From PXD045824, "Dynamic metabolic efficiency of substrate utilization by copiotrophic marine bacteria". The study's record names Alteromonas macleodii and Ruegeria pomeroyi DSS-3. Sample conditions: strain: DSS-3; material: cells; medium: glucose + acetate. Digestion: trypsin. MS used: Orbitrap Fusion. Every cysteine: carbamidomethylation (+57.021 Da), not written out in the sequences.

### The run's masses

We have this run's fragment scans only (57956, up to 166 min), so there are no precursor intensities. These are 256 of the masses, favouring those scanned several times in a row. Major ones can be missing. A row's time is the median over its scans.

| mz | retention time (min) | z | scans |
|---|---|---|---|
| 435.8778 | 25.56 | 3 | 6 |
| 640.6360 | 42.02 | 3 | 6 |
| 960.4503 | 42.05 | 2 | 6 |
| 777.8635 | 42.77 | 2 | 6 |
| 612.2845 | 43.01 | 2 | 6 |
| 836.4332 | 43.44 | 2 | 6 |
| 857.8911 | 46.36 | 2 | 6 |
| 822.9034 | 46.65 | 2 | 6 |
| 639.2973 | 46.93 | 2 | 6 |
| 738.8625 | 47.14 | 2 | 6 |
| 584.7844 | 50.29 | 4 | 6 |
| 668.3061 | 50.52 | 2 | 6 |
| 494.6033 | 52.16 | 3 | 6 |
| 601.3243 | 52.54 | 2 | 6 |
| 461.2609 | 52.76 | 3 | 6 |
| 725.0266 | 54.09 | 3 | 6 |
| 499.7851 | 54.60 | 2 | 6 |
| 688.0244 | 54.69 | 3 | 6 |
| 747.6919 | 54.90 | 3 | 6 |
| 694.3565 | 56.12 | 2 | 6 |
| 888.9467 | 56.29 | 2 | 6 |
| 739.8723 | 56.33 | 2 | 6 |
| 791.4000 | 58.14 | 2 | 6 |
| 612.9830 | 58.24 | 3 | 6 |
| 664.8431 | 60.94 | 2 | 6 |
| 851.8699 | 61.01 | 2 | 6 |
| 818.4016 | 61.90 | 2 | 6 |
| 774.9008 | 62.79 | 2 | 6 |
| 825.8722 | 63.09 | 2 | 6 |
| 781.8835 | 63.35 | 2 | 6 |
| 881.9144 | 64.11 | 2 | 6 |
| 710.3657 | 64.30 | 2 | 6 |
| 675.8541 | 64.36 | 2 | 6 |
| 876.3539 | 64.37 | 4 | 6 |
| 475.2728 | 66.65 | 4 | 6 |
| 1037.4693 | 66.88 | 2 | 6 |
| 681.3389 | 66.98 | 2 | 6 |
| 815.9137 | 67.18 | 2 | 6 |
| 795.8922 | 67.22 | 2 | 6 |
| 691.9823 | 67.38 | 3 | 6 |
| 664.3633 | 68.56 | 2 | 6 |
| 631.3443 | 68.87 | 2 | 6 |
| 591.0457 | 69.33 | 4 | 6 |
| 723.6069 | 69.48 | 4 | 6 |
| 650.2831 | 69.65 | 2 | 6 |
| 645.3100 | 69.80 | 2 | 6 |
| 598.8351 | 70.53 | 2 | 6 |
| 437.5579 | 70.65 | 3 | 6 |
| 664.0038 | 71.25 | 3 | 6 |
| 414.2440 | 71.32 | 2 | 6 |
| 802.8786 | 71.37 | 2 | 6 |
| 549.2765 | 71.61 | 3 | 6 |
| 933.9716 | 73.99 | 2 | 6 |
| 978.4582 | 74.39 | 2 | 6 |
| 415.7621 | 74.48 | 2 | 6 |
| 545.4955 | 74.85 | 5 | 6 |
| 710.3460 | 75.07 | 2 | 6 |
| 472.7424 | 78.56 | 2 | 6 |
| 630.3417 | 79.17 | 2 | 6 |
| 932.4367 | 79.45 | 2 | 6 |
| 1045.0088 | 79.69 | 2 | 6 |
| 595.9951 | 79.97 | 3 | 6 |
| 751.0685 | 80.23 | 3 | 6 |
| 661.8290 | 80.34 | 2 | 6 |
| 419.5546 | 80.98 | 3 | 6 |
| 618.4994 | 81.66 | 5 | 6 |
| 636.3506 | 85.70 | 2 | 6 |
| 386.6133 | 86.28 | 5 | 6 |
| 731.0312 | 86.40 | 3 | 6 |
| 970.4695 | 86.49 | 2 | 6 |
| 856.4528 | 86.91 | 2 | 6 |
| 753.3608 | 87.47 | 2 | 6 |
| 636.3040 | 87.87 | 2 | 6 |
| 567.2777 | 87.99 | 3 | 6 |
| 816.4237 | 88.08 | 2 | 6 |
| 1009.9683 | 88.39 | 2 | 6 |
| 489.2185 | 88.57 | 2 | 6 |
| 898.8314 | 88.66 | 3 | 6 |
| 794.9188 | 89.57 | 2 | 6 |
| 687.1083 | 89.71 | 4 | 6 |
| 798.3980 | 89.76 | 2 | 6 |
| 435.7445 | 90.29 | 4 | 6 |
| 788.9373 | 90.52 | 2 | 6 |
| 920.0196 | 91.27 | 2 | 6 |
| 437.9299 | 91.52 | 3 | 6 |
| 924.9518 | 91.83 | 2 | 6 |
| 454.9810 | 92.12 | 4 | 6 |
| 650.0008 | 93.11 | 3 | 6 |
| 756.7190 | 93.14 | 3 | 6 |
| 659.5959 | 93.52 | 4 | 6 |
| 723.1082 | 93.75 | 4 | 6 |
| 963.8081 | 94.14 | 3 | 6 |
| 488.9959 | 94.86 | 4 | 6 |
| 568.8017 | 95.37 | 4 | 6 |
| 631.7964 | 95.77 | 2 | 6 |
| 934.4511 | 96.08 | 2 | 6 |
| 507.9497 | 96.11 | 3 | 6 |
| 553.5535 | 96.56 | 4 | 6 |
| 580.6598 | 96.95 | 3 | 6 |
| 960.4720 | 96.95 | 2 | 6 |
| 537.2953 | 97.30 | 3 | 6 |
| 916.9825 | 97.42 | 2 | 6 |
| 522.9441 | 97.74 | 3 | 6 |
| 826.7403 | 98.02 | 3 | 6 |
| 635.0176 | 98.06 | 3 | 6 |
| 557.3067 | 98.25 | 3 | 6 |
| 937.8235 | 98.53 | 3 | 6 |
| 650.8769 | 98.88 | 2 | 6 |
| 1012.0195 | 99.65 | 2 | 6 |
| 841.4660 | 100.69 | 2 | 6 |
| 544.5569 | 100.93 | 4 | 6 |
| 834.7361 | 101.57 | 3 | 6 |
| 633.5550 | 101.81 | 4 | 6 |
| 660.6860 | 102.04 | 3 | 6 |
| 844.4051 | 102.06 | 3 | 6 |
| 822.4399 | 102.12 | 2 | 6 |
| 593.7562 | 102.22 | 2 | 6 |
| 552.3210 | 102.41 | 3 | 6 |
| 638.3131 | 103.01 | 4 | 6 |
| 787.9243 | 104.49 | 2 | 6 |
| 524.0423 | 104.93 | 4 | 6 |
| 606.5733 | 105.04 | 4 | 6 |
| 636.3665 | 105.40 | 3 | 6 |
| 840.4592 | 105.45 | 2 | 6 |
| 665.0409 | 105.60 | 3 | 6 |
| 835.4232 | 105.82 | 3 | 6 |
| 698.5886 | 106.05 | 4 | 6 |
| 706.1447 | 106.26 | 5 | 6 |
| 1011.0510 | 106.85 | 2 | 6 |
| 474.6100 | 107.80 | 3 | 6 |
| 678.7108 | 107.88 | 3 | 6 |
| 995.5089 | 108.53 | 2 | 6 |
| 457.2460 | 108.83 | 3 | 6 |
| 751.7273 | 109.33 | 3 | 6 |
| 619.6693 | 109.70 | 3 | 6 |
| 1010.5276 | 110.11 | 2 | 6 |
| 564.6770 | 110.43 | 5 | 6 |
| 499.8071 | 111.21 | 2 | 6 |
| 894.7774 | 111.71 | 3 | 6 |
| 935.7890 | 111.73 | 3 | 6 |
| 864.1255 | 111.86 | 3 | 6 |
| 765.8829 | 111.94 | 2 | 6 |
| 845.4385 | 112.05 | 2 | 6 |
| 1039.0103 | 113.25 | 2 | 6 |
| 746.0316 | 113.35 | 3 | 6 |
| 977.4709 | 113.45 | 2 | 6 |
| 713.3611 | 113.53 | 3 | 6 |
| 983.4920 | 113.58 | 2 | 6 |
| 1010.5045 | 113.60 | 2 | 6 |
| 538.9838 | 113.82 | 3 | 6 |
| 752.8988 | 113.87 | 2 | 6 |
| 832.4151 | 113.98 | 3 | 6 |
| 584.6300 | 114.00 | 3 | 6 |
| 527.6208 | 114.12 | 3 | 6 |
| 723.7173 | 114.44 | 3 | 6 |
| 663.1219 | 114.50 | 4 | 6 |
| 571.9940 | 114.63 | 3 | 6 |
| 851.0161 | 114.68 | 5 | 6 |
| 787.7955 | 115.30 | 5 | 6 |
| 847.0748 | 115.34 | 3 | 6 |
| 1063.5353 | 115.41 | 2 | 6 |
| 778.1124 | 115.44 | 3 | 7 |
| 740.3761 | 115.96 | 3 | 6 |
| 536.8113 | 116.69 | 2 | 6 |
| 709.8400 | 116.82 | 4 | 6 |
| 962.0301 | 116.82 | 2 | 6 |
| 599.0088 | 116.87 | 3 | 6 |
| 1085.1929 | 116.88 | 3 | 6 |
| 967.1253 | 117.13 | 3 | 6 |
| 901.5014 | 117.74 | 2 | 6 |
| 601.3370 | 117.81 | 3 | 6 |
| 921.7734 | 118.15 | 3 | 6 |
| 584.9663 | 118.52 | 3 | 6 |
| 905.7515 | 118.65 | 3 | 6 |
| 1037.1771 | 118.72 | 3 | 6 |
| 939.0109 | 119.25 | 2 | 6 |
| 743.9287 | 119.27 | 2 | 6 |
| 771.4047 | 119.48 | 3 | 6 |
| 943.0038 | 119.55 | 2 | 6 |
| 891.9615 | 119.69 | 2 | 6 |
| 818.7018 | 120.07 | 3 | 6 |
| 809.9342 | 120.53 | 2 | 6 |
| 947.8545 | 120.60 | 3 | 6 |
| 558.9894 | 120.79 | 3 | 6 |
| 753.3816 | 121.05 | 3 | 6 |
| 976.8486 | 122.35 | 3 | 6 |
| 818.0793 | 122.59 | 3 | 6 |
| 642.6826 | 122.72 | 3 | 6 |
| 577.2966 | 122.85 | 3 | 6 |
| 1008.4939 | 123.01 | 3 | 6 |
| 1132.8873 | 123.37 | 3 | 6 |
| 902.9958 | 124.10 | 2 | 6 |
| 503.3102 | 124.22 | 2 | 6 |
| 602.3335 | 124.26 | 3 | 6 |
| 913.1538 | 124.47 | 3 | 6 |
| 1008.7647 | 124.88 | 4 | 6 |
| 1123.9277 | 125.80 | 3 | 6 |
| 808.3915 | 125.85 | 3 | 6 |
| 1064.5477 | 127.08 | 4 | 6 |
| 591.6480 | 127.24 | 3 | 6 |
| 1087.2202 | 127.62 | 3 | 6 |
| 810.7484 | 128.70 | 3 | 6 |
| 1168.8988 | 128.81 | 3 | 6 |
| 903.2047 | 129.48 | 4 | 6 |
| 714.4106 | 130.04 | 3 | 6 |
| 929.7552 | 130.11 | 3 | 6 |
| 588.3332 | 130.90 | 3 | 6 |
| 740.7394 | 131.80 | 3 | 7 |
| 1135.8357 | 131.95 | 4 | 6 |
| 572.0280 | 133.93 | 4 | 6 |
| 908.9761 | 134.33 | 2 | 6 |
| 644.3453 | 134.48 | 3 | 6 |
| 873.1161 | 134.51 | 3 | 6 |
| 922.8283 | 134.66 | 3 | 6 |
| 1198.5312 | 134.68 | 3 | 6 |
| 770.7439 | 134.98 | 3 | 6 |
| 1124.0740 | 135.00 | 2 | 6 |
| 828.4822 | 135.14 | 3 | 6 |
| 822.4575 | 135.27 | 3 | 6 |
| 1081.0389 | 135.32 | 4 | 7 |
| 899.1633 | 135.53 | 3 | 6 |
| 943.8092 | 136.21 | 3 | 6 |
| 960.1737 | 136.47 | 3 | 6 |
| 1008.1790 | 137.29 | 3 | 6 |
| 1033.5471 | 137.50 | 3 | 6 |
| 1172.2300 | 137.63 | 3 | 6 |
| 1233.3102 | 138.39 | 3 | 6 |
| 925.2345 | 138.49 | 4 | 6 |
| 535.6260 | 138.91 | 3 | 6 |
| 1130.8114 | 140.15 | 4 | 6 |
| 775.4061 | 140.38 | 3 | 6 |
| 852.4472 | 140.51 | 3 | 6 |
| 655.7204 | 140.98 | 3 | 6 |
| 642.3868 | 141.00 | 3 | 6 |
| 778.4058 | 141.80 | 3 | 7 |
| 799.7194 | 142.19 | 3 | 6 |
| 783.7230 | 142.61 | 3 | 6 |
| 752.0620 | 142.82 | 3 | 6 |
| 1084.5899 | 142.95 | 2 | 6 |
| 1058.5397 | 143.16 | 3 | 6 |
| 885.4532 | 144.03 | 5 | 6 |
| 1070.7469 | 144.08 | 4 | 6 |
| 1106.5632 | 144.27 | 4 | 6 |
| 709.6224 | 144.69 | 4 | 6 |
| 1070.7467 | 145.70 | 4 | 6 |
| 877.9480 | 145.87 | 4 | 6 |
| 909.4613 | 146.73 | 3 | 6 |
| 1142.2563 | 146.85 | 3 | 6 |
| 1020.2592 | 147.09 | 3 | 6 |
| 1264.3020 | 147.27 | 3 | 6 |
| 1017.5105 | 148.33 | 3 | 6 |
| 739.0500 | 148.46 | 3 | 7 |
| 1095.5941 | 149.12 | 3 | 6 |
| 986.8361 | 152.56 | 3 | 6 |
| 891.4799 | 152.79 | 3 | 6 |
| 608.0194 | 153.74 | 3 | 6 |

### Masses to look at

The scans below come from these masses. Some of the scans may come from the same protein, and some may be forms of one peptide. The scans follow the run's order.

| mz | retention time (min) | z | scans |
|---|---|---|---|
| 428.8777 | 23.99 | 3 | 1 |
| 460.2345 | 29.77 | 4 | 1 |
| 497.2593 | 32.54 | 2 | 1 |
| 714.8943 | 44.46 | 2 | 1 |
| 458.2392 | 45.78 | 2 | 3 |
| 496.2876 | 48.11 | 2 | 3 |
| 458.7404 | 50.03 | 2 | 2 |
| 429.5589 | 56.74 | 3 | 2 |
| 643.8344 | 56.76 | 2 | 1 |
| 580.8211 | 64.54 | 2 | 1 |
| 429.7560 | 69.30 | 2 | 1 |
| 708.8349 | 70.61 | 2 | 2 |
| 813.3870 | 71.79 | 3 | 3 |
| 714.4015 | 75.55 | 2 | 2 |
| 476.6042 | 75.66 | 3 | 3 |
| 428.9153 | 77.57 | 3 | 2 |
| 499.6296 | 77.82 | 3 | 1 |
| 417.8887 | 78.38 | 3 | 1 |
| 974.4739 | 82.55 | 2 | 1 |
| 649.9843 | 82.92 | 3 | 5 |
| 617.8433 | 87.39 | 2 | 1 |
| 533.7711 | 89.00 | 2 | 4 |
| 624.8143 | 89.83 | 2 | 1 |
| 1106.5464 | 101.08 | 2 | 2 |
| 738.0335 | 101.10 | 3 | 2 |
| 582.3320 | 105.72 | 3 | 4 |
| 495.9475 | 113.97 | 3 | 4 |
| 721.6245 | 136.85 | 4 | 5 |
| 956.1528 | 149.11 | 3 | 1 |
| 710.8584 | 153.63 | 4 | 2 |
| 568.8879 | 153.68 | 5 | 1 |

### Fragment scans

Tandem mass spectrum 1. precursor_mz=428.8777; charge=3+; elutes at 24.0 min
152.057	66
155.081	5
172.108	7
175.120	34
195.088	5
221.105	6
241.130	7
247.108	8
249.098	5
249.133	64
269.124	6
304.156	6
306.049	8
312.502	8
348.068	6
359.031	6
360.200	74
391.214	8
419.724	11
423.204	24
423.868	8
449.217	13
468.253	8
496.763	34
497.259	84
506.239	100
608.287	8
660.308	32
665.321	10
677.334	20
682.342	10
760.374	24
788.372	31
Likeliest peptide: REYGPGQHGQR
Est. probability: 99%
Source protein: Small ribosomal subunit protein uS4 (rpsD, Q5LNM2)
Interpreted peaks: y1 at 175.120 | y3 at 360.200 | y4 at 497.259 | y4^2 at 249.133 | y6 at 682.342 | b3 at 449.217 | b4 at 506.239 | b6 at 660.308 | b7 at 788.372 | y5-NH3 at 608.287 | y6-NH3 at 665.321 | b2-NH3 at 269.124 | a7 at 760.374 | p-NH3^3 at 423.204 | internal GP at 155.081 | internal HG at 195.088

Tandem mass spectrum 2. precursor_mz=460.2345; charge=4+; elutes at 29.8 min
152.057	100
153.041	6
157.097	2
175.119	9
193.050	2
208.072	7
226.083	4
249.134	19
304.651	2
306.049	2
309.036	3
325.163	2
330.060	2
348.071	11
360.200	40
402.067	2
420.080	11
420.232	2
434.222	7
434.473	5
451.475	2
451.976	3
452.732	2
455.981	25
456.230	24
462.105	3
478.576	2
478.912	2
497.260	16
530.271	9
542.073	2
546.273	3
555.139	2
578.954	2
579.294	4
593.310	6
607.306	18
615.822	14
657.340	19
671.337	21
Against scan 1, this peptide measures about 553.30 Da heavier. Shared peaks include scan 1's y1, y3, y4 and y4^2.
Likeliest peptide: SPVNRREYGPGQHGQR
Est. probability: 90%
Source protein: Small ribosomal subunit protein uS4 (rpsD, Q5LNM2)
Interpreted peaks: y1 at 175.119 | y3 at 360.200 | y4 at 497.260 | y4^2 at 249.134 | b7^2 at 420.232 | b9^2 at 530.271 | b11^2 at 607.306 | b12^2 at 671.337 | y5-NH3^2 at 304.651 | a2 at 157.097 | p-NH3^4 at 455.981 | p-NH3^4 iso1 at 456.230

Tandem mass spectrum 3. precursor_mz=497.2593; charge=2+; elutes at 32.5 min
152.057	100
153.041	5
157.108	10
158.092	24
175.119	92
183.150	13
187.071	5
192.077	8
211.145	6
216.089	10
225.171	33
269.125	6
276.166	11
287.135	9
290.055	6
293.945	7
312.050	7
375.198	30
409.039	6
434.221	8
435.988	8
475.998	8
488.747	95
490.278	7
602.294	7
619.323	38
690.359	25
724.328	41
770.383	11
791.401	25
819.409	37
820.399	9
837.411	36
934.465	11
Likeliest peptide: RIYGEAER
Est. probability: 99%
Source protein: Small ribosomal subunit protein uS4 (rpsD, Q5LNM2)
Interpreted peaks: y1 at 175.119 | y3 at 375.198 | y6 at 724.328 | y7 at 837.411 | b4 at 490.278 | b5 at 619.323 | b6 at 690.359 | b7 at 819.409 | y1-H2O at 157.108 | y1-NH3 at 158.092 | y2-NH3 at 287.135 | b5-NH3 at 602.294 | a7 at 791.401 | p-NH3^2 at 488.747 | internal GE at 187.071

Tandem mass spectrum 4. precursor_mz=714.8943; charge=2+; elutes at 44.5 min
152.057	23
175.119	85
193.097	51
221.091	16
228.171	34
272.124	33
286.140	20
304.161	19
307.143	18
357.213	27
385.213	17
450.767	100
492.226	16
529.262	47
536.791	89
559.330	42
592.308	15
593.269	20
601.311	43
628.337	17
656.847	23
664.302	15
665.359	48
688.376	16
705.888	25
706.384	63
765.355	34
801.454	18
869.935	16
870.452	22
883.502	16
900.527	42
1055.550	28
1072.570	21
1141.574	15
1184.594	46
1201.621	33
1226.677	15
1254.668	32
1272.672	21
Likeliest peptide: VKEGDVIEVRER
Est. probability: 99%
Source protein: Small ribosomal subunit protein uS4 (rpsD, Q5LNM2)
Interpreted peaks: y1 at 175.119 | y2 at 304.161 | y4 at 559.330 | y5 at 688.376 | y6 at 801.454 | y7 at 900.527 | y7^2 at 450.767 | y9 at 1072.570 | y9^2 at 536.791 | y10 at 1201.621 | y10^2 at 601.311 | y11^2 at 665.359 | b2 at 228.171 | b3 at 357.213 | b5 at 529.262 | b8 at 870.452 | b11 at 1254.668 | y7-NH3 at 883.502 | y9-NH3 at 1055.550 | y10-NH3 at 1184.594 | y10-H2O^2 at 592.308 | y11-NH3^2 at 656.847 | a11 at 1226.677 | p-H2O^2 at 705.888 | p-NH3^2 at 706.384 | internal GDV at 272.124

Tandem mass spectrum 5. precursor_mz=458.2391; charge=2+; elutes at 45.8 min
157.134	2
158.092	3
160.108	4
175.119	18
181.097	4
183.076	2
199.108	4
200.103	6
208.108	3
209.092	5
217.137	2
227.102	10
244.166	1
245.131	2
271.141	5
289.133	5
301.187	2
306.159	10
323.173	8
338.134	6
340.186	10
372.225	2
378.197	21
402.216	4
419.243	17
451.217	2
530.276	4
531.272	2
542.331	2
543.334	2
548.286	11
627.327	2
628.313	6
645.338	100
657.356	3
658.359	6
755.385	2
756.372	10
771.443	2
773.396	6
Likeliest peptide: AAQPELMR
Est. probability: 99%
Source protein: Small ribosomal subunit protein bS20 (rpsT, Q5LWV5)
Interpreted peaks: y1 at 175.119 | y2 at 306.159 | y3 at 419.243 | y4 at 548.286 | y5 at 645.338 | y5^2 at 323.173 | y6 at 773.396 | b3 at 271.141 | y1-NH3 at 158.092 | y2-NH3 at 289.133 | y3-NH3 at 402.216 | y4-H2O at 530.276 | y5-H2O at 627.327 | y5-NH3 at 628.313 | y6-H2O at 755.385 | y6-NH3 at 756.372 | y6-H2O^2 at 378.197 | internal PE-CO at 199.108 | internal AQ at 200.103 | internal PE-H2O at 209.092 | internal LM-CO at 217.137 | internal PE at 227.102 | internal LM at 245.131 | internal PEL at 340.186

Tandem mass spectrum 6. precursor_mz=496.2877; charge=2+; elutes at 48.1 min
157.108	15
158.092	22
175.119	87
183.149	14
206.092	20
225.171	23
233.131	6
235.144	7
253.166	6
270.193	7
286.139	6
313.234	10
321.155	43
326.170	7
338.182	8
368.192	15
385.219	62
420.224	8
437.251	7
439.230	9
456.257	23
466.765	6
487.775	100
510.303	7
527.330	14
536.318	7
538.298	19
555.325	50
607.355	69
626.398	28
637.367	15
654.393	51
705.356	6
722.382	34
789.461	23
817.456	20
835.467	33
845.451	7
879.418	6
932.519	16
Likeliest peptide: RLDAVVYR
Est. probability: 99%
Source protein: Small ribosomal subunit protein uS4 (rpsD, Q5LNM2)
Interpreted peaks: y1 at 175.119 | y2 at 338.182 | y3 at 437.251 | y4 at 536.318 | y5 at 607.355 | y6 at 722.382 | y7 at 835.467 | b2 at 270.193 | b3 at 385.219 | b4 at 456.257 | b5 at 555.325 | b6 at 654.393 | b7 at 817.456 | y1-H2O at 157.108 | y1-NH3 at 158.092 | y2-NH3 at 321.155 | y3-NH3 at 420.224 | y6-NH3 at 705.356 | b2-NH3 at 253.166 | b3-NH3 at 368.192 | b4-NH3 at 439.230 | b5-NH3 at 538.298 | b6-NH3 at 637.367 | a5 at 527.330 | a6 at 626.398 | a7 at 789.461 | p-NH3^2 at 487.775 | internal DAV at 286.139

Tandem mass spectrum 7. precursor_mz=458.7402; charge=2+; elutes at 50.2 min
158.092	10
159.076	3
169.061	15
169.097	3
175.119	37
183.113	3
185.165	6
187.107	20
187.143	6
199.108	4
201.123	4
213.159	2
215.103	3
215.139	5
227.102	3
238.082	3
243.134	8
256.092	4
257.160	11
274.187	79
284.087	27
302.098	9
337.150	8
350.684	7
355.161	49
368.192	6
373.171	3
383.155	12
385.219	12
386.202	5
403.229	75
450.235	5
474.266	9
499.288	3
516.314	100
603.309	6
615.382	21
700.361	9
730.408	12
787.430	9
Likeliest peptide: EGDVIEVR
Est. probability: 99%
Source protein: Small ribosomal subunit protein uS4 (rpsD, Q5LNM2)
Interpreted peaks: y1 at 175.119 | y2 at 274.187 | y3 at 403.229 | y4 at 516.314 | y5 at 615.382 | y6 at 730.408 | y7 at 787.430 | b3 at 302.098 | y1-NH3 at 158.092 | y2-NH3 at 257.160 | y3-H2O at 385.219 | y3-NH3 at 386.202 | y4-NH3 at 499.288 | b2-H2O at 169.061 | b3-H2O at 284.087 | b4-H2O at 383.155 | a2 at 159.076 | internal VI-CO at 185.165 | internal DV-CO at 187.107 | internal VI at 213.159 | internal DV at 215.103 | internal IE-CO at 215.139 | internal IE at 243.134

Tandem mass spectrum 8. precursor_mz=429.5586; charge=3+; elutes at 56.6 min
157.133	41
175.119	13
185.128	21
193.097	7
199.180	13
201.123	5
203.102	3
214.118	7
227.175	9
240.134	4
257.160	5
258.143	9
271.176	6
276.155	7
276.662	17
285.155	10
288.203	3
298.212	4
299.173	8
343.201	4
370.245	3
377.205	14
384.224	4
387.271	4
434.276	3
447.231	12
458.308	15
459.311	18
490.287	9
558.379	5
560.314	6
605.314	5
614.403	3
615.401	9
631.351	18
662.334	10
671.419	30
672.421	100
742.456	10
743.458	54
Likeliest peptide: LKGYYGDLTEK
Est. probability: 90%
Source protein: Small ribosomal subunit protein uS4 (rpsD, Q5LNM2)
Interpreted peaks: y2 at 276.155 | y3 at 377.205 | y4 at 490.287 | y5 at 605.314 | y6 at 662.334 | y2-H2O at 258.143
Further peaks fit a co-eluting peptide: LAGGVAVIR/2 at m/z 428.27, with y1 at 175.119 | b2 at 185.128 | y2 at 288.203 | b4 at 299.173 | y3 at 387.271 | y4 at 458.308 | y7 at 671.419 | y8 at 742.456

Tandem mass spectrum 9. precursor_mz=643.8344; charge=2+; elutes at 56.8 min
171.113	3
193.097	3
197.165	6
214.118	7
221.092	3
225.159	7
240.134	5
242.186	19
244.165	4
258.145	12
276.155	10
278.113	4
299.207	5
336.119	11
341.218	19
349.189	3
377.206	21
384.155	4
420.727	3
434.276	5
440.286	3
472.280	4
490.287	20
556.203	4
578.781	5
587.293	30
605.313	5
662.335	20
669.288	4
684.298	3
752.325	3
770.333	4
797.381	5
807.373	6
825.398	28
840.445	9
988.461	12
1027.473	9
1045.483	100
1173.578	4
Same neutral mass as scan 8, at another charge and at about the same time. Shared peaks include scan 8's y2, y3, y4, y5 and y6.
Likeliest peptide: LKGYYGDLTEK
Est. probability: 99%
Source protein: Small ribosomal subunit protein uS4 (rpsD, Q5LNM2)
Interpreted peaks: y2 at 276.155 | y3 at 377.206 | y4 at 490.287 | y5 at 605.313 | y6 at 662.335 | y7 at 825.398 | y8 at 988.461 | y9 at 1045.483 | y10 at 1173.578 | y10^2 at 587.293 | b2 at 242.186 | b3 at 299.207 | b7 at 797.381 | y2-H2O at 258.145 | y4-H2O at 472.280 | y9-H2O at 1027.473 | y10-NH3^2 at 578.781 | b2-NH3 at 225.159 | internal GY-CO at 193.097 | internal GY at 221.092 | internal YGD at 336.119 | internal KGY at 349.189 | internal GYY at 384.155

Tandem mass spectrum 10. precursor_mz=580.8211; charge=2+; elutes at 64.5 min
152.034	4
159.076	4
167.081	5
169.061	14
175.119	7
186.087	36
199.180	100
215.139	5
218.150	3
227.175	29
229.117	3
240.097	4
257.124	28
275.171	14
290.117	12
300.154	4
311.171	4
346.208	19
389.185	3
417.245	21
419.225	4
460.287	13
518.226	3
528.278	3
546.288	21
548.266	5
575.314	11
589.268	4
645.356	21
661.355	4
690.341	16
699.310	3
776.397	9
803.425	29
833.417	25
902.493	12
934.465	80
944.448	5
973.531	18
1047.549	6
Likeliest peptide: IITGMVEAAGAK
Est. probability: 99%
Source protein: Methionine aminopeptidase (map, Q5LM02)
Interpreted peaks: y2 at 218.150 | y3 at 275.171 | y4 at 346.208 | y5 at 417.245 | y6 at 546.288 | y7 at 645.356 | y8 at 776.397 | y9 at 833.417 | y10 at 934.465 | y11 at 1047.549 | b2 at 227.175 | y6-H2O at 528.278 | a2 at 199.180 | internal TG at 159.076 | internal IT at 215.139 | internal VE at 229.117 | internal TGM at 290.117 | internal VEA at 300.154 | internal TGMV at 389.185

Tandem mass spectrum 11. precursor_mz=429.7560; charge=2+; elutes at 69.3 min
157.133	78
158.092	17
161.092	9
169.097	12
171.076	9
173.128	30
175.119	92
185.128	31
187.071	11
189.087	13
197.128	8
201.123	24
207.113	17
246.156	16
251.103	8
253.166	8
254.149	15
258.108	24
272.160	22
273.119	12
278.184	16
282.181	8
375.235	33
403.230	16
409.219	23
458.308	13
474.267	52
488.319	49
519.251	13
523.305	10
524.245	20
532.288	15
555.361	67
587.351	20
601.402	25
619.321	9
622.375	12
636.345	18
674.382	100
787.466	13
Likeliest peptide: ALSLAIDR
Est. probability: 99%
Source protein: Oligopeptide ABC transporter, periplasmic oligopeptide-binding protein (SPO0560, Q5LVY4)
Interpreted peaks: y1 at 175.119 | y3 at 403.230 | y4 at 474.267 | y5 at 587.351 | y6 at 674.382 | y7 at 787.466 | b2 at 185.128 | b3 at 272.160 | y1-NH3 at 158.092 | y2-NH3 at 273.119 | b3-H2O at 254.149 | a2 at 157.133 | internal LS-CO at 173.128 | internal LS at 201.123
Further peaks fit a co-eluting peptide: LRFDSKEEALDYAR/4 at m/z 428.97, with y2 at 246.156 | y3 at 409.219 | y4 at 524.245 | b4 at 532.288 | b5 at 619.321

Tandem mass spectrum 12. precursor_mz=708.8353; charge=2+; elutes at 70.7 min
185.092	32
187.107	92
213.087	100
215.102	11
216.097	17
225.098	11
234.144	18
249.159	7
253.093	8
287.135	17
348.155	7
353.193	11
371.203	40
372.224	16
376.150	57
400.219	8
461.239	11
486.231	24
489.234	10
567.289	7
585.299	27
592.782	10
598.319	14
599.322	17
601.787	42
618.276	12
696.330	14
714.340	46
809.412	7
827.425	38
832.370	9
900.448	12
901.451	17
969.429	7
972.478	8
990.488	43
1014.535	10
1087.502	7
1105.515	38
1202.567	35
Likeliest peptide: DVPDYLEVDHSK
Est. probability: 99%
Source protein: Small ribosomal subunit protein uS4 (rpsD, Q5LNM2)
Interpreted peaks: y2 at 234.144 | y3 at 371.203 | y4 at 486.231 | y5 at 585.299 | y6 at 714.340 | y7 at 827.425 | y8 at 990.488 | y9 at 1105.515 | y10 at 1202.567 | y10^2 at 601.787 | b2 at 215.102 | b7 at 832.370 | y3-H2O at 353.193 | y5-H2O at 567.289 | y6-H2O at 696.330 | y7-H2O at 809.412 | y8-H2O at 972.478 | y9-H2O at 1087.502 | y10-H2O^2 at 592.782 | a2 at 187.107 | internal PD-CO at 185.092 | internal PD at 213.087 | internal HS at 225.098 | internal DH at 253.093 | internal PDY at 376.150 | internal PDYL at 489.234 | internal PDYLE at 618.276

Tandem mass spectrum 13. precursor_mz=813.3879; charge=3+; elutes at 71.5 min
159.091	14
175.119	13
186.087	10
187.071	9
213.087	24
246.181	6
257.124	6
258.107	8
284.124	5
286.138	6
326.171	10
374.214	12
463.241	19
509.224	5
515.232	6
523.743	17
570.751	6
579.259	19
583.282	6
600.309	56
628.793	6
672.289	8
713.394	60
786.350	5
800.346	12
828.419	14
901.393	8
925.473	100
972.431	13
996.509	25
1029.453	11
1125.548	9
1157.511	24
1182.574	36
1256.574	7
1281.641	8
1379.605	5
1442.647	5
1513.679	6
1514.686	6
Likeliest peptide: WGQHYQTAGQVGEAPDLPEAQR
Est. probability: 99%
Source protein: Oligopeptide ABC transporter, periplasmic oligopeptide-binding protein (SPO0560, Q5LVY4)
Interpreted peaks: y1 at 175.119 | y3 at 374.214 | y5 at 600.309 | y6 at 713.394 | y7 at 828.419 | y8 at 925.473 | y8^2 at 463.241 | y9 at 996.509 | y10 at 1125.548 | y11 at 1182.574 | y12 at 1281.641 | b4 at 509.224 | b5 at 672.289 | b6 at 800.346 | b7 at 901.393 | b8 at 972.431 | b9 at 1029.453 | b9^2 at 515.232 | b10 at 1157.511 | b10^2 at 579.259 | b11 at 1256.574 | b11^2 at 628.793 | b13 at 1442.647 | b14 at 1513.679 | y5-NH3 at 583.282 | b10-NH3^2 at 570.751 | internal GQ at 186.087 | internal GE at 187.071 | internal PD at 213.087 | internal AGQ at 257.124 | internal GEA at 258.107 | internal APD at 284.124 | internal VGE at 286.138 | internal PDL at 326.171 | Imm-W at 159.091 | b14 iso1 at 1514.686

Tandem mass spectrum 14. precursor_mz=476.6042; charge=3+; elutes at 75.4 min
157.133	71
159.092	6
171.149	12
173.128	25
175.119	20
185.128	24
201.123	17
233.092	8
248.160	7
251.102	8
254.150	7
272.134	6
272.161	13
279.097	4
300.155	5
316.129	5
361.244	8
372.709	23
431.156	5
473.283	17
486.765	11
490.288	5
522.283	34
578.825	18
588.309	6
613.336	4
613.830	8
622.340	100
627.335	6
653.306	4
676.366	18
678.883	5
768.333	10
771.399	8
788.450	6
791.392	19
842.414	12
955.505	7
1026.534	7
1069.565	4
Compared with scan 11, this peptide measures about 569.29 Da heavier. The peaks in common include scan 11's b2, b3 and y1.
Likeliest peptide: ALSLAIDRDAINR
Est. probability: 99%
Source protein: Oligopeptide ABC transporter, periplasmic oligopeptide-binding protein (SPO0560, Q5LVY4)
Interpreted peaks: y1 at 175.119 | y4 at 473.283 | y5 at 588.309 | y6^2 at 372.709 | y8^2 at 486.765 | y9^2 at 522.283 | y10^2 at 578.825 | y11^2 at 622.340 | y12^2 at 678.883 | b2 at 185.128 | b3 at 272.161 | y2-NH3 at 272.134 | y7-NH3 at 842.414 | y9-NH3 at 1026.534 | y11-H2O^2 at 613.336 | y11-NH3^2 at 613.830 | b3-H2O at 254.150 | a2 at 157.133 | internal LS-CO at 173.128 | internal LS at 201.123 | internal AID at 300.155

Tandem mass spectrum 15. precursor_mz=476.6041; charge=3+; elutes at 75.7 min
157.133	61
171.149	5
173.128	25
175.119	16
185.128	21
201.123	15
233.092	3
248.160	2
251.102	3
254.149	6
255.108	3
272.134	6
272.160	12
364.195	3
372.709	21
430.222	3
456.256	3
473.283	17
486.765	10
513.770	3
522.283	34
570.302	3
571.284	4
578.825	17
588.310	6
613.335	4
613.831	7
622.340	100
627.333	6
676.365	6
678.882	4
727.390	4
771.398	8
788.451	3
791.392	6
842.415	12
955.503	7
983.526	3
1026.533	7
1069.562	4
The same precursor as scan 14 and at about the same time. Shared peaks include scan 14's y4, y5, y6^2, y8^2, y9^2, y10^2, y11^2 and y12^2.
Likeliest peptide: ALSLAIDRDAINR
Est. probability: 99%
Source protein: Oligopeptide ABC transporter, periplasmic oligopeptide-binding protein (SPO0560, Q5LVY4)
Interpreted peaks: y1 at 175.119 | y4 at 473.283 | y5 at 588.310 | y6^2 at 372.709 | y7^2 at 430.222 | y8^2 at 486.765 | y9^2 at 522.283 | y10^2 at 578.825 | y11^2 at 622.340 | y12^2 at 678.882 | b2 at 185.128 | b3 at 272.160 | y2-NH3 at 272.134 | y4-NH3 at 456.256 | y5-H2O at 570.302 | y5-NH3 at 571.284 | y6-NH3 at 727.390 | y6-NH3^2 at 364.195 | y7-NH3 at 842.415 | y9-NH3 at 1026.533 | y9-NH3^2 at 513.770 | y11-H2O^2 at 613.335 | y11-NH3^2 at 613.831 | b3-H2O at 254.149 | a2 at 157.133 | internal LS-CO at 173.128 | internal LS at 201.123

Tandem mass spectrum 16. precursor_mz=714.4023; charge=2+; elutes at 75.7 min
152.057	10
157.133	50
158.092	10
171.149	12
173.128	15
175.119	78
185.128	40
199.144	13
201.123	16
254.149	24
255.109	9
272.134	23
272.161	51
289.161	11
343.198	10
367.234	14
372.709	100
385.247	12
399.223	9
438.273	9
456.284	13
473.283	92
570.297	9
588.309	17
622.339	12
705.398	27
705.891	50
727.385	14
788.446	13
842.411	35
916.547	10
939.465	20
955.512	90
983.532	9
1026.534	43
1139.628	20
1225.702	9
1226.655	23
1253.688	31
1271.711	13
The same neutral mass as scan 15, in a different charge state and at about the same time. Shared peaks include scan 15's b2, b3, y1, y4, y5, y6^2 and y11^2.
Likeliest peptide: ALSLAIDRDAINR
Est. probability: 99%
Source protein: Oligopeptide ABC transporter, periplasmic oligopeptide-binding protein (SPO0560, Q5LVY4)
Interpreted peaks: y1 at 175.119 | y2 at 289.161 | y4 at 473.283 | y5 at 588.309 | y6^2 at 372.709 | y11^2 at 622.339 | b2 at 185.128 | b3 at 272.161 | b4 at 385.247 | b5 at 456.284 | b9 at 955.512 | b12 at 1253.688 | y1-NH3 at 158.092 | y2-NH3 at 272.134 | y5-H2O at 570.297 | y6-NH3 at 727.385 | y7-NH3 at 842.411 | y9-NH3 at 1026.534 | y11-NH3 at 1226.655 | b3-H2O at 254.149 | b4-H2O at 367.234 | b5-H2O at 438.273 | a2 at 157.133 | p-H2O^2 at 705.398 | p-NH3^2 at 705.891 | internal LS-CO at 173.128 | internal LS at 201.123

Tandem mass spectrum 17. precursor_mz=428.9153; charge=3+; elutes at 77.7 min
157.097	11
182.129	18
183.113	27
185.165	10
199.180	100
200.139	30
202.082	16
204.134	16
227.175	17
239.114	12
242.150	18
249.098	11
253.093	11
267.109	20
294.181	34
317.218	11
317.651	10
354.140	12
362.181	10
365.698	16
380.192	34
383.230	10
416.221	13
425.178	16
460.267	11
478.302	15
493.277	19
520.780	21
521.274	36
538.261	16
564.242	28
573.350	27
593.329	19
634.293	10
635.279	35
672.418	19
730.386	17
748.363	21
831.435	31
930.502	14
Likeliest peptide: LIQVTHDALFK
Est. probability: 99%
Source protein: Methionine aminopeptidase (map, Q5LM02)
Interpreted peaks: y2 at 294.181 | y3^2 at 204.134 | y4 at 478.302 | y5 at 593.329 | y6 at 730.386 | y6^2 at 365.698 | y7 at 831.435 | y7^2 at 416.221 | y8 at 930.502 | b2 at 227.175 | y9-H2O^2 at 520.780 | y9-NH3^2 at 521.274 | a2 at 199.180 | internal TH at 239.114 | internal IQ at 242.150 | internal HD at 253.093 | internal THD at 354.140 | internal THDA at 425.178

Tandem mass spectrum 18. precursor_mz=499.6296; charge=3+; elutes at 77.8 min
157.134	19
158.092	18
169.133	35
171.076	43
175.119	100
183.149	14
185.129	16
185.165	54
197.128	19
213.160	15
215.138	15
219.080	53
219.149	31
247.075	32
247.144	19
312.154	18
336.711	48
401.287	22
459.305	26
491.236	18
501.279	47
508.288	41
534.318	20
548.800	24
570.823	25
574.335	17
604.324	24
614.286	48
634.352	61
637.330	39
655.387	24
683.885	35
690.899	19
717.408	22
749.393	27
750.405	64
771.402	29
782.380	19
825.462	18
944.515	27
Likeliest peptide: LVMRPLDRDILR
Est. probability: 65%
Runners-up: none of these 35%
Source protein: Oligopeptide ABC transporter, periplasmic oligopeptide-binding protein (SPO0560, Q5LVY4), if the peptide is right
Interpreted peaks: y1 at 175.119 | y3 at 401.287 | y5^2 at 336.711 | b2 at 213.160 | b7 at 825.462 | b9^2 at 548.800 | y1-NH3 at 158.092 | y5-NH3 at 655.387 | y10-NH3^2 at 634.352 | y11-NH3^2 at 683.885 | a2 at 185.165
Further peaks fit a co-eluting peptide: DRLDNPAILMGQR/3 at m/z 500.26, with y4 at 491.236 | y5 at 604.324 | b5 at 614.286 | y6 at 717.408 | b7 at 782.380

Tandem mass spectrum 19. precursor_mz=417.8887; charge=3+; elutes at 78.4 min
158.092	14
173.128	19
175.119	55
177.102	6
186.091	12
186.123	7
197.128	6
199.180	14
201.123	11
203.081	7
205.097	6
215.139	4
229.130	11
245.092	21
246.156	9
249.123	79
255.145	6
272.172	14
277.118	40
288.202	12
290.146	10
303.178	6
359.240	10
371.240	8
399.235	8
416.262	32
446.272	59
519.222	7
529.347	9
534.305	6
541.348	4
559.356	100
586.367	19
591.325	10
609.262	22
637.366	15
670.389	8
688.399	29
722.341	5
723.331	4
Likeliest peptide: GKMSDFGLQLR
Est. probability: 99%
Source protein: Small ribosomal subunit protein uS4 (rpsD, Q5LNM2)
Interpreted peaks: y1 at 175.119 | y2 at 288.202 | y3 at 416.262 | y4 at 529.347 | y5 at 586.367 | b2 at 186.123 | b5 at 519.222 | y1-NH3 at 158.092 | y3-NH3 at 399.235
Further peaks fit a co-eluting peptide: FEISLAR/2 at m/z 418.24, with y2 at 246.156 | b2 at 277.118 | y3 at 359.240 | y4 at 446.272 | y5 at 559.356 | y6 at 688.399

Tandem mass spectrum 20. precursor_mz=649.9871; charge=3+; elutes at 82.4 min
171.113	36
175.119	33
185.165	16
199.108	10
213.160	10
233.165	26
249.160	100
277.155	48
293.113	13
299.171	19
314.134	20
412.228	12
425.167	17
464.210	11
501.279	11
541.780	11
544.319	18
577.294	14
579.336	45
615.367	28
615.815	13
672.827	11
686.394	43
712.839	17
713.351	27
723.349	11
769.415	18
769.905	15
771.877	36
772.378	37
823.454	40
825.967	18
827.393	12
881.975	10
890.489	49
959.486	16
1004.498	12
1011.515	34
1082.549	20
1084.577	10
Likeliest peptide: IYEPTDFAGMHAAGAVAAR
Est. probability: 99%
Source protein: Methionine aminopeptidase (map, Q5LM02)
Interpreted peaks: y1 at 175.119 | y6 at 544.319 | y8 at 686.394 | y9 at 823.454 | y9^2 at 412.228 | y11 at 1011.515 | y12 at 1082.549 | y12^2 at 541.780 | y14^2 at 672.827 | y15^2 at 723.349 | y16^2 at 771.877 | b2 at 277.155 | y17-H2O^2 at 827.393 | a2 at 249.160 | internal AV at 171.113 | internal PT at 199.108 | internal YE at 293.113 | internal AGAV at 299.171 | internal PTD at 314.134 | y16^2 iso1 at 772.378

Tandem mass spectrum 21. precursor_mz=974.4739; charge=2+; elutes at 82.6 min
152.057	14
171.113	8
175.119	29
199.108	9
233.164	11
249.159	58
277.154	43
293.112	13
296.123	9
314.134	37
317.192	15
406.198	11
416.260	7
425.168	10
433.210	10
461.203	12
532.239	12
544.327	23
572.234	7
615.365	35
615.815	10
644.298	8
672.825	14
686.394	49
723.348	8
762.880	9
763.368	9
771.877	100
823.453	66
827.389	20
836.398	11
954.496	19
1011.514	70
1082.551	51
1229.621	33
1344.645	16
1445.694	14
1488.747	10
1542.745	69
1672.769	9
The same neutral mass as scan 20, at another charge and at about the same time. Recurring here: scan 20's y1, y8, y9, y11, y12, y14^2, y15^2 and y16^2.
Likeliest peptide: IYEPTDFAGMHAAGAVAAR
Est. probability: 99%
Source protein: Methionine aminopeptidase (map, Q5LM02)
Interpreted peaks: y1 at 175.119 | y3 at 317.192 | y4 at 416.260 | y8 at 686.394 | y9 at 823.453 | y10 at 954.496 | y11 at 1011.514 | y12 at 1082.551 | y13 at 1229.621 | y14 at 1344.645 | y14^2 at 672.825 | y15 at 1445.694 | y15^2 at 723.348 | y16 at 1542.745 | y16^2 at 771.877 | y17^2 at 836.398 | b2 at 277.154 | b3 at 406.198 | y16-NH3^2 at 763.368 | y17-H2O^2 at 827.389 | a2 at 249.159 | internal AV at 171.113 | internal PT at 199.108 | internal YE at 293.112 | internal PTD-H2O at 296.123 | internal PTD at 314.134 | internal PTDF at 461.203 | internal PTDFA at 532.239

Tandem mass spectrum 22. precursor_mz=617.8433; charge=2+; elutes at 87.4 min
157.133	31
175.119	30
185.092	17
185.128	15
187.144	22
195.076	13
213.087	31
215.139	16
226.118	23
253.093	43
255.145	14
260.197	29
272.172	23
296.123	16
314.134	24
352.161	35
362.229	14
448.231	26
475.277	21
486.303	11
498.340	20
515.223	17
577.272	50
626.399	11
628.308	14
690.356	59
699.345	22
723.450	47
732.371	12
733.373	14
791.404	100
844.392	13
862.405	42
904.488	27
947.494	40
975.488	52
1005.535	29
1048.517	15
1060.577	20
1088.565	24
Likeliest peptide: GLDFRDASILK
Est. probability: 90%
Source protein: Oligopeptide ABC transporter, periplasmic oligopeptide-binding protein (SPO0560, Q5LVY4)
Interpreted peaks: y2 at 260.197 | y8^2 at 475.277 | b8 at 862.405 | b9 at 975.488 | b10 at 1088.565 | b8-H2O at 844.392 | a9 at 947.494 | a10 at 1060.577

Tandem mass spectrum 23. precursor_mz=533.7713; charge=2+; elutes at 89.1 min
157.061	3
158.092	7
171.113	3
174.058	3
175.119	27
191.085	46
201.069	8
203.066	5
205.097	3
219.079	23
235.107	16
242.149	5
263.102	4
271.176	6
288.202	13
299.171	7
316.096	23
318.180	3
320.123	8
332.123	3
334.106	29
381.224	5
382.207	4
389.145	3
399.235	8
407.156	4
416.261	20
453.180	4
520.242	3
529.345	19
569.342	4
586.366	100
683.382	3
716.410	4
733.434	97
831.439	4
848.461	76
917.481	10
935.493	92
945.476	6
Against scan 19, this peptide measures about 185.12 Da lighter. Shared peaks include scan 19's y1, y2, y3, y4 and y5. Shifted by that mass: scan 19's b5 to 334.106 (b3 here).
Likeliest peptide: MSDFGLQLR
Est. probability: 99%
Source protein: Small ribosomal subunit protein uS4 (rpsD, Q5LNM2)
Interpreted peaks: y1 at 175.119 | y2 at 288.202 | y3 at 416.261 | y4 at 529.345 | y5 at 586.366 | y6 at 733.434 | y7 at 848.461 | y8 at 935.493 | b2 at 219.079 | b3 at 334.106 | y1-NH3 at 158.092 | y2-NH3 at 271.176 | y3-NH3 at 399.235 | y5-NH3 at 569.342 | y6-NH3 at 716.410 | y7-NH3 at 831.439 | y8-H2O at 917.481 | b2-H2O at 201.069 | b3-H2O at 316.096 | a2 at 191.085 | internal GL at 171.113 | internal SD at 203.066 | internal FG at 205.097 | internal DF-CO at 235.107 | internal LQ at 242.149 | internal DF at 263.102 | internal GLQ at 299.171 | internal FGL at 318.180 | internal DFG at 320.123 | internal SDFG at 407.156

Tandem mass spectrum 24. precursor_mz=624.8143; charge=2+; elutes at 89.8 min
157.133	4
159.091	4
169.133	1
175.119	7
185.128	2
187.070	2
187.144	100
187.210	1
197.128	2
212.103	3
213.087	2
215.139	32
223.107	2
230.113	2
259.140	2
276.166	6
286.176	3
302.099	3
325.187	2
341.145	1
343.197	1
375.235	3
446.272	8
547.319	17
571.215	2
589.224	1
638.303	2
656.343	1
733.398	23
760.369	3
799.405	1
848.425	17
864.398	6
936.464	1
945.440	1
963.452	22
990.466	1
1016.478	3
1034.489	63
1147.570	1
Likeliest peptide: TLADDWTAVTR
Est. probability: 99%
Source protein: Methionine aminopeptidase (map, Q5LM02)
Interpreted peaks: y1 at 175.119 | y2 at 276.166 | y3 at 375.235 | y4 at 446.272 | y5 at 547.319 | y6 at 733.398 | y7 at 848.425 | y8 at 963.452 | y9 at 1034.489 | y10 at 1147.570 | b2 at 215.139 | b3 at 286.176 | y2-NH3 at 259.140 | y8-H2O at 945.440 | y9-H2O at 1016.478 | b2-H2O at 197.128 | a2 at 187.144 | internal LA-CO at 157.133 | internal LA at 185.128 | internal AD at 187.070 | internal ADD at 302.099 | Imm-W at 159.091

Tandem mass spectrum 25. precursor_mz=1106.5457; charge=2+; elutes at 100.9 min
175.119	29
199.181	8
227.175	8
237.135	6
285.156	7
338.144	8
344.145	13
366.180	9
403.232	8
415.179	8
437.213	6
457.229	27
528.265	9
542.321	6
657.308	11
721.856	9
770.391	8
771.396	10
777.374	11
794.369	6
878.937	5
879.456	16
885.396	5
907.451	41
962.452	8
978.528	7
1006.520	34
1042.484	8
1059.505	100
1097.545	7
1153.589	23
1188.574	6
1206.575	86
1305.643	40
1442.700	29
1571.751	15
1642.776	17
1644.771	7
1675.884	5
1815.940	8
Likeliest peptide: ILDDIAEHVFPGQSTGEIDR
Est. probability: 99%
Source protein: Methionine aminopeptidase (map, Q5LM02)
Interpreted peaks: y1 at 175.119 | y3 at 403.232 | y7 at 777.374 | y9 at 962.452 | y10 at 1059.505 | y11 at 1206.575 | y12 at 1305.643 | y13 at 1442.700 | y13^2 at 721.856 | y14 at 1571.751 | y15 at 1642.776 | b2 at 227.175 | b4 at 457.229 | b7 at 770.391 | b8 at 907.451 | b9 at 1006.520 | b10 at 1153.589 | y10-NH3 at 1042.484 | y11-H2O at 1188.574 | a2 at 199.181 | a8 at 879.456 | a9 at 978.528 | p-H2O^2 at 1097.545 | internal HV at 237.135 | internal AEH at 338.144 | internal LDD at 344.145 | internal DDIA at 415.179 | internal AEHV at 437.213

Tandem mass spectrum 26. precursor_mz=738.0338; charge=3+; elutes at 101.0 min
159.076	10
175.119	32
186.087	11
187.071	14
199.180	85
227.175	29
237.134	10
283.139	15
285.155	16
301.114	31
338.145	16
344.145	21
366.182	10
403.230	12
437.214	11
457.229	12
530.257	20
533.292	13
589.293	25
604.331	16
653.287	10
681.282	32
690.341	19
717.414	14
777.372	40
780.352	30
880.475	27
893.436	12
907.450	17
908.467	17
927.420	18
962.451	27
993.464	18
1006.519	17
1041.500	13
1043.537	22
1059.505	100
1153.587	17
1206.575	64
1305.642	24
The same neutral mass as scan 25, at another charge and at about the same time. Shared peaks include scan 25's b10, y1, y3, y7, y9, y10, y11 and y12.
Likeliest peptide: ILDDIAEHVFPGQSTGEIDR
Est. probability: 99%
Source protein: Methionine aminopeptidase (map, Q5LM02)
Interpreted peaks: y1 at 175.119 | y3 at 403.230 | y5 at 589.293 | y6 at 690.341 | y7 at 777.372 | y9 at 962.451 | y10 at 1059.505 | y10^2 at 530.257 | y11 at 1206.575 | y12 at 1305.642 | y18^2 at 993.464 | b2 at 227.175 | b4 at 457.229 | b8 at 907.450 | b9 at 1006.519 | b10 at 1153.587 | y10-H2O at 1041.500 | a2 at 199.180 | internal TG at 159.076 | internal GQ at 186.087 | internal GE at 187.071 | internal HV at 237.134 | internal PGQ at 283.139 | internal AEH at 338.145 | internal LDD at 344.145 | internal AEHV at 437.214

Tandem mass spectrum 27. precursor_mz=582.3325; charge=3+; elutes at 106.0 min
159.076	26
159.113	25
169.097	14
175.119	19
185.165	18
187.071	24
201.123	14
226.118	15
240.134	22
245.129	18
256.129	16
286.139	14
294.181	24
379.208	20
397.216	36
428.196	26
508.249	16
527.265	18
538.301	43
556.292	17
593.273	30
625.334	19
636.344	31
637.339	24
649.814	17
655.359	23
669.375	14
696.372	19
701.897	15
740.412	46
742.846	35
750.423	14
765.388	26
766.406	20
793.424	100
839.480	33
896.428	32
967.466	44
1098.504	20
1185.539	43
Likeliest peptide: LAKPGAMAVLPASPFFK
Est. probability: 99%
Source protein: Oligopeptide ABC transporter, periplasmic oligopeptide-binding protein (SPO0560, Q5LVY4)
Interpreted peaks: y2 at 294.181 | y4 at 538.301 | y5 at 625.334 | y6 at 696.372 | y7 at 793.424 | y7^2 at 397.216 | b7 at 669.375 | b8 at 740.412 | b9 at 839.480 | internal PGA at 226.118 | internal PAS at 256.129 | internal PGAMA at 428.196 | internal PGAMAV at 527.265
Further peaks fit a co-eluting peptide: ASVGEISMAMEKEFGR/3 at m/z 581.28, with b2 at 159.076 | y1 at 175.119 | y3 at 379.208 | y4 at 508.249 | y5 at 636.344 | y6 at 765.388 | y7 at 896.428 | y8 at 967.466 | y9 at 1098.504 | y10 at 1185.539

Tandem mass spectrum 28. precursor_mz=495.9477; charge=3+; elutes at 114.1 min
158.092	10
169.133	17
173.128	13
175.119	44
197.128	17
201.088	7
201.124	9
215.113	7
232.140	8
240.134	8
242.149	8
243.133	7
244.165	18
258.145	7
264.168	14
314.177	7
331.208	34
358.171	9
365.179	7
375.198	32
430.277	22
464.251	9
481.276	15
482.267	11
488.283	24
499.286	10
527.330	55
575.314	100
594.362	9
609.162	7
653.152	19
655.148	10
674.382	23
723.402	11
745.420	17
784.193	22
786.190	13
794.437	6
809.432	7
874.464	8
Likeliest peptide: QLASVLEAVSLAER
Est. probability: 99%
Source protein: Small ribosomal subunit protein uS4 (rpsD, Q5LNM2)
Interpreted peaks: y1 at 175.119 | y3 at 375.198 | y4 at 488.283 | y5 at 575.314 | y6 at 674.382 | y7 at 745.420 | y8 at 874.464 | b2 at 242.149 | b5 at 499.286 | y1-NH3 at 158.092 | y3-NH3 at 358.171 | b5-H2O at 481.276 | b6-H2O at 594.362 | b7-H2O at 723.402 | b8-H2O at 794.437 | internal SL-CO at 173.128 | internal EA at 201.088 | internal SL at 201.124 | internal ASV-H2O at 240.134 | internal LE at 243.133 | internal ASV at 258.145

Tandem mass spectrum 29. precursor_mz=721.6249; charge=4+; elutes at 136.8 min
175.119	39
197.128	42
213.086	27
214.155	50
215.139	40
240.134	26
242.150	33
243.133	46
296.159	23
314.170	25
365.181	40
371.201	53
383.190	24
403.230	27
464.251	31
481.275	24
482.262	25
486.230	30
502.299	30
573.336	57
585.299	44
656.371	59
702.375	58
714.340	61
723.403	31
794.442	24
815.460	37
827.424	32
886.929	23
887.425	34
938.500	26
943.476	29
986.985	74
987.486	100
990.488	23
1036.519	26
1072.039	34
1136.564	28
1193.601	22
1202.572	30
Relative to scan 12, the neutral mass is about 1466.81 Da heavier. Recurring here: that scan's y3, y4, y5, y6, y7, y8 and y10.
Likeliest peptide: QLASVLEAVSLAERDVPDYLEVDHSK
Est. probability: 99%
Source protein: Small ribosomal subunit protein uS4 (rpsD, Q5LNM2)
Interpreted peaks: y3 at 371.201 | y4 at 486.230 | y5 at 585.299 | y6 at 714.340 | y7 at 827.424 | y8 at 990.488 | y10 at 1202.572 | y15^2 at 886.929 | y16^2 at 943.476 | y17^2 at 986.985 | y18^2 at 1036.519 | y19^2 at 1072.039 | y20^2 at 1136.564 | b2 at 242.150 | b3-NH3 at 296.159 | b4-NH3 at 383.190 | b5-H2O at 481.275 | b5-NH3 at 482.262 | b7-H2O at 723.403 | b8-H2O at 794.442 | b18-H2O^2 at 938.500 | a2 at 214.155 | internal VP at 197.128 | internal PD at 213.086 | internal LE-CO at 215.139 | internal LE at 243.133 | internal LEA at 314.170 | y15^2 iso1 at 887.425 | y17^2 iso1 at 987.486

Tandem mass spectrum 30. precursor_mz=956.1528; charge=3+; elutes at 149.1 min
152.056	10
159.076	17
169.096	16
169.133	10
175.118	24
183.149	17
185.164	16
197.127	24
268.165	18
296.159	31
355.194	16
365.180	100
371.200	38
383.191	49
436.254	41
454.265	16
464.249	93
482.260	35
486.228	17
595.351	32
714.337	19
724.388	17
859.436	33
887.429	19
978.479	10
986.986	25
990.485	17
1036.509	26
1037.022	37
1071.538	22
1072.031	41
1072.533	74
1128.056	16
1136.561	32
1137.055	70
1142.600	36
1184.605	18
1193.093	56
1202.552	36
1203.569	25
Against scan 29, the neutral mass is about 17.03 Da lighter. Shared peaks include that scan's y4, y6, y8, y10, y17^2, y18^2, y19^2 and y20^2.
Likeliest peptide: (pyro)-QLASVLEAVSLAERDVPDYLEVDHSK
Est. probability: 90%
Source protein: Small ribosomal subunit protein uS4 (rpsD, Q5LNM2)
Interpreted peaks: y3 at 371.200 | y4 at 486.228 | y6 at 714.337 | y8 at 990.485 | y10 at 1202.552 | y17^2 at 986.986 | y18^2 at 1036.509 | y19^2 at 1072.031 | y20^2 at 1136.561 | y21^2 at 1193.093 | b3 at 296.159 | b4 at 383.191 | b5 at 482.260 | b6 at 595.351 | b7 at 724.388 | y17-NH3^2 at 978.479 | y20-NH3^2 at 1128.056 | b4-H2O at 365.180 | b5-H2O at 464.249 | a2 at 197.127 | a3 at 268.165 | a4 at 355.194 | a5 at 454.265 | internal AS at 159.076 | y19^2 iso1 at 1072.533 | y20^2 iso1 at 1137.055

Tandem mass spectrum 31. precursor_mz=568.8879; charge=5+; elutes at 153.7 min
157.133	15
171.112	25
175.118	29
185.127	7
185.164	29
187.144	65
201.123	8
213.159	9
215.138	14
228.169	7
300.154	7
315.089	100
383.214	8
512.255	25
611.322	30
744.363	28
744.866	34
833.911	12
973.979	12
Likeliest peptide: GIEMVKPGNTFGDIGHAIQTYVEAHR
Est. probability: 90%
Source protein: Methionine aminopeptidase (map, Q5LM02)
Interpreted peaks: y1 at 175.118 | y3 at 383.214 | y4 at 512.255 | y5 at 611.322 | y15^2 at 833.911 | b2 at 171.112 | b3 at 300.154

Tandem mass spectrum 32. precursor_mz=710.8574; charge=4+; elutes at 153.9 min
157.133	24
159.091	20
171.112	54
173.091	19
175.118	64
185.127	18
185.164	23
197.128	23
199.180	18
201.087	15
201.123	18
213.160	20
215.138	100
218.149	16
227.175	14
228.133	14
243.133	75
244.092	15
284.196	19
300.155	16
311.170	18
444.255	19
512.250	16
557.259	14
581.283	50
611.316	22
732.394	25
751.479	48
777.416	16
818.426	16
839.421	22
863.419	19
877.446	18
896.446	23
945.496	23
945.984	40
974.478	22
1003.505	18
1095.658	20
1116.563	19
Same neutral mass as scan 31, at another charge and at about the same time. Recurring here: scan 31's b2, b3, y1, y4 and y5.
Likeliest peptide: GIEMVKPGNTFGDIGHAIQTYVEAHR
Est. probability: 90%
Source protein: Methionine aminopeptidase (map, Q5LM02)
Interpreted peaks: y1 at 175.118 | y4 at 512.250 | y5 at 611.316 | y8 at 1003.505 | y9 at 1116.563 | b2 at 171.112 | b3 at 300.155 | b19-H2O^2 at 974.478

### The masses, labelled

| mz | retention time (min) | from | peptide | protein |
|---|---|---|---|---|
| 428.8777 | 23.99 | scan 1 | REYGPGQHGQR | rpsD |
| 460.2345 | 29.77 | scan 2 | SPVNRREYGPGQHGQR | rpsD |
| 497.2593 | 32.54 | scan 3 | RIYGEAER | rpsD |
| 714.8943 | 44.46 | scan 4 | VKEGDVIEVRER | rpsD |
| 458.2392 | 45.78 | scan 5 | AAQPELMR | rpsT |
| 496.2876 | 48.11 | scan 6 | RLDAVVYR | rpsD |
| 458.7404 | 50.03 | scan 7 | EGDVIEVR | rpsD |
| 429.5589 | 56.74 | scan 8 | LKGYYGDLTEK | rpsD |
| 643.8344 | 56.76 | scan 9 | LKGYYGDLTEK | rpsD |
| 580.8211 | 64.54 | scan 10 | IITGMVEAAGAK | map |
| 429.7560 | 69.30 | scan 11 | ALSLAIDR | Oligopeptide ABC transporter, periplasmic oligopeptide-binding protein (Q5LVY4) |
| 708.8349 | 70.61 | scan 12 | DVPDYLEVDHSK | rpsD |
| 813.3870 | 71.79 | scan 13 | WGQHYQTAGQVGEAPDLPEAQR | Oligopeptide ABC transporter, periplasmic oligopeptide-binding protein (Q5LVY4) |
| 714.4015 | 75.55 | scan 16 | ALSLAIDRDAINR | Oligopeptide ABC transporter, periplasmic oligopeptide-binding protein (Q5LVY4) |
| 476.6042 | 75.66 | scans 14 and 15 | ALSLAIDRDAINR | Oligopeptide ABC transporter, periplasmic oligopeptide-binding protein (Q5LVY4) |
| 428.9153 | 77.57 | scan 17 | LIQVTHDALFK | map |
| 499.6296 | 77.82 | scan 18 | LVMRPLDRDILR (uncertain) | Oligopeptide ABC transporter, periplasmic oligopeptide-binding protein (Q5LVY4), if the peptide is right |
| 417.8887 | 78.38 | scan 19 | GKMSDFGLQLR | rpsD |
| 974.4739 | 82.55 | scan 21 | IYEPTDFAGMHAAGAVAAR | map |
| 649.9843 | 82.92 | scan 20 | IYEPTDFAGMHAAGAVAAR | map |
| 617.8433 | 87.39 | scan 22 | GLDFRDASILK | Oligopeptide ABC transporter, periplasmic oligopeptide-binding protein (Q5LVY4) |
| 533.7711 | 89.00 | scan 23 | MSDFGLQLR | rpsD |
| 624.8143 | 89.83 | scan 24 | TLADDWTAVTR | map |
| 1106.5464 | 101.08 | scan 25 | ILDDIAEHVFPGQSTGEIDR | map |
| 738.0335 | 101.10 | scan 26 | ILDDIAEHVFPGQSTGEIDR | map |
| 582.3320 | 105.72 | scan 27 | LAKPGAMAVLPASPFFK | Oligopeptide ABC transporter, periplasmic oligopeptide-binding protein (Q5LVY4) |
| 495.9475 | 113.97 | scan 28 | QLASVLEAVSLAER | rpsD |
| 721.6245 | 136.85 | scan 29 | QLASVLEAVSLAERDVPDYLEVDHSK | rpsD |
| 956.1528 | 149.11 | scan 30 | (pyro)-QLASVLEAVSLAERDVPDYLEVDHSK | rpsD |
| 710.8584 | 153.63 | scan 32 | GIEMVKPGNTFGDIGHAIQTYVEAHR | map |
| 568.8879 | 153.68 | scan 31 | GIEMVKPGNTFGDIGHAIQTYVEAHR | map |

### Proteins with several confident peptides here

- Scans 1, 2, 3, 4, 6, 7, 8, 9, 12, 19, 23, 28, 29 and 30: 12 peptides of Small ribosomal subunit protein uS4 (rpsD, Q5LNM2). These scans cover residues 25-40, 43-53, 58-68, 72-79, 95-102, 135-146 and 149-174 of its 206 residues.
- Scans 10, 17, 20, 21, 24, 25, 26, 31 and 32: 6 peptides of Methionine aminopeptidase (map, Q5LM02). These scans cover residues 15-65, 133-169 and 224-234 of its 269 residues.
- Scans 11, 13, 14, 15, 16, 22 and 27: 5 peptides of Oligopeptide ABC transporter, periplasmic oligopeptide-binding protein (SPO0560, Q5LVY4). These scans cover residues 321-331, 377-389, 395-411 and 537-558 of its 638 residues. Scan 18 may belong here too.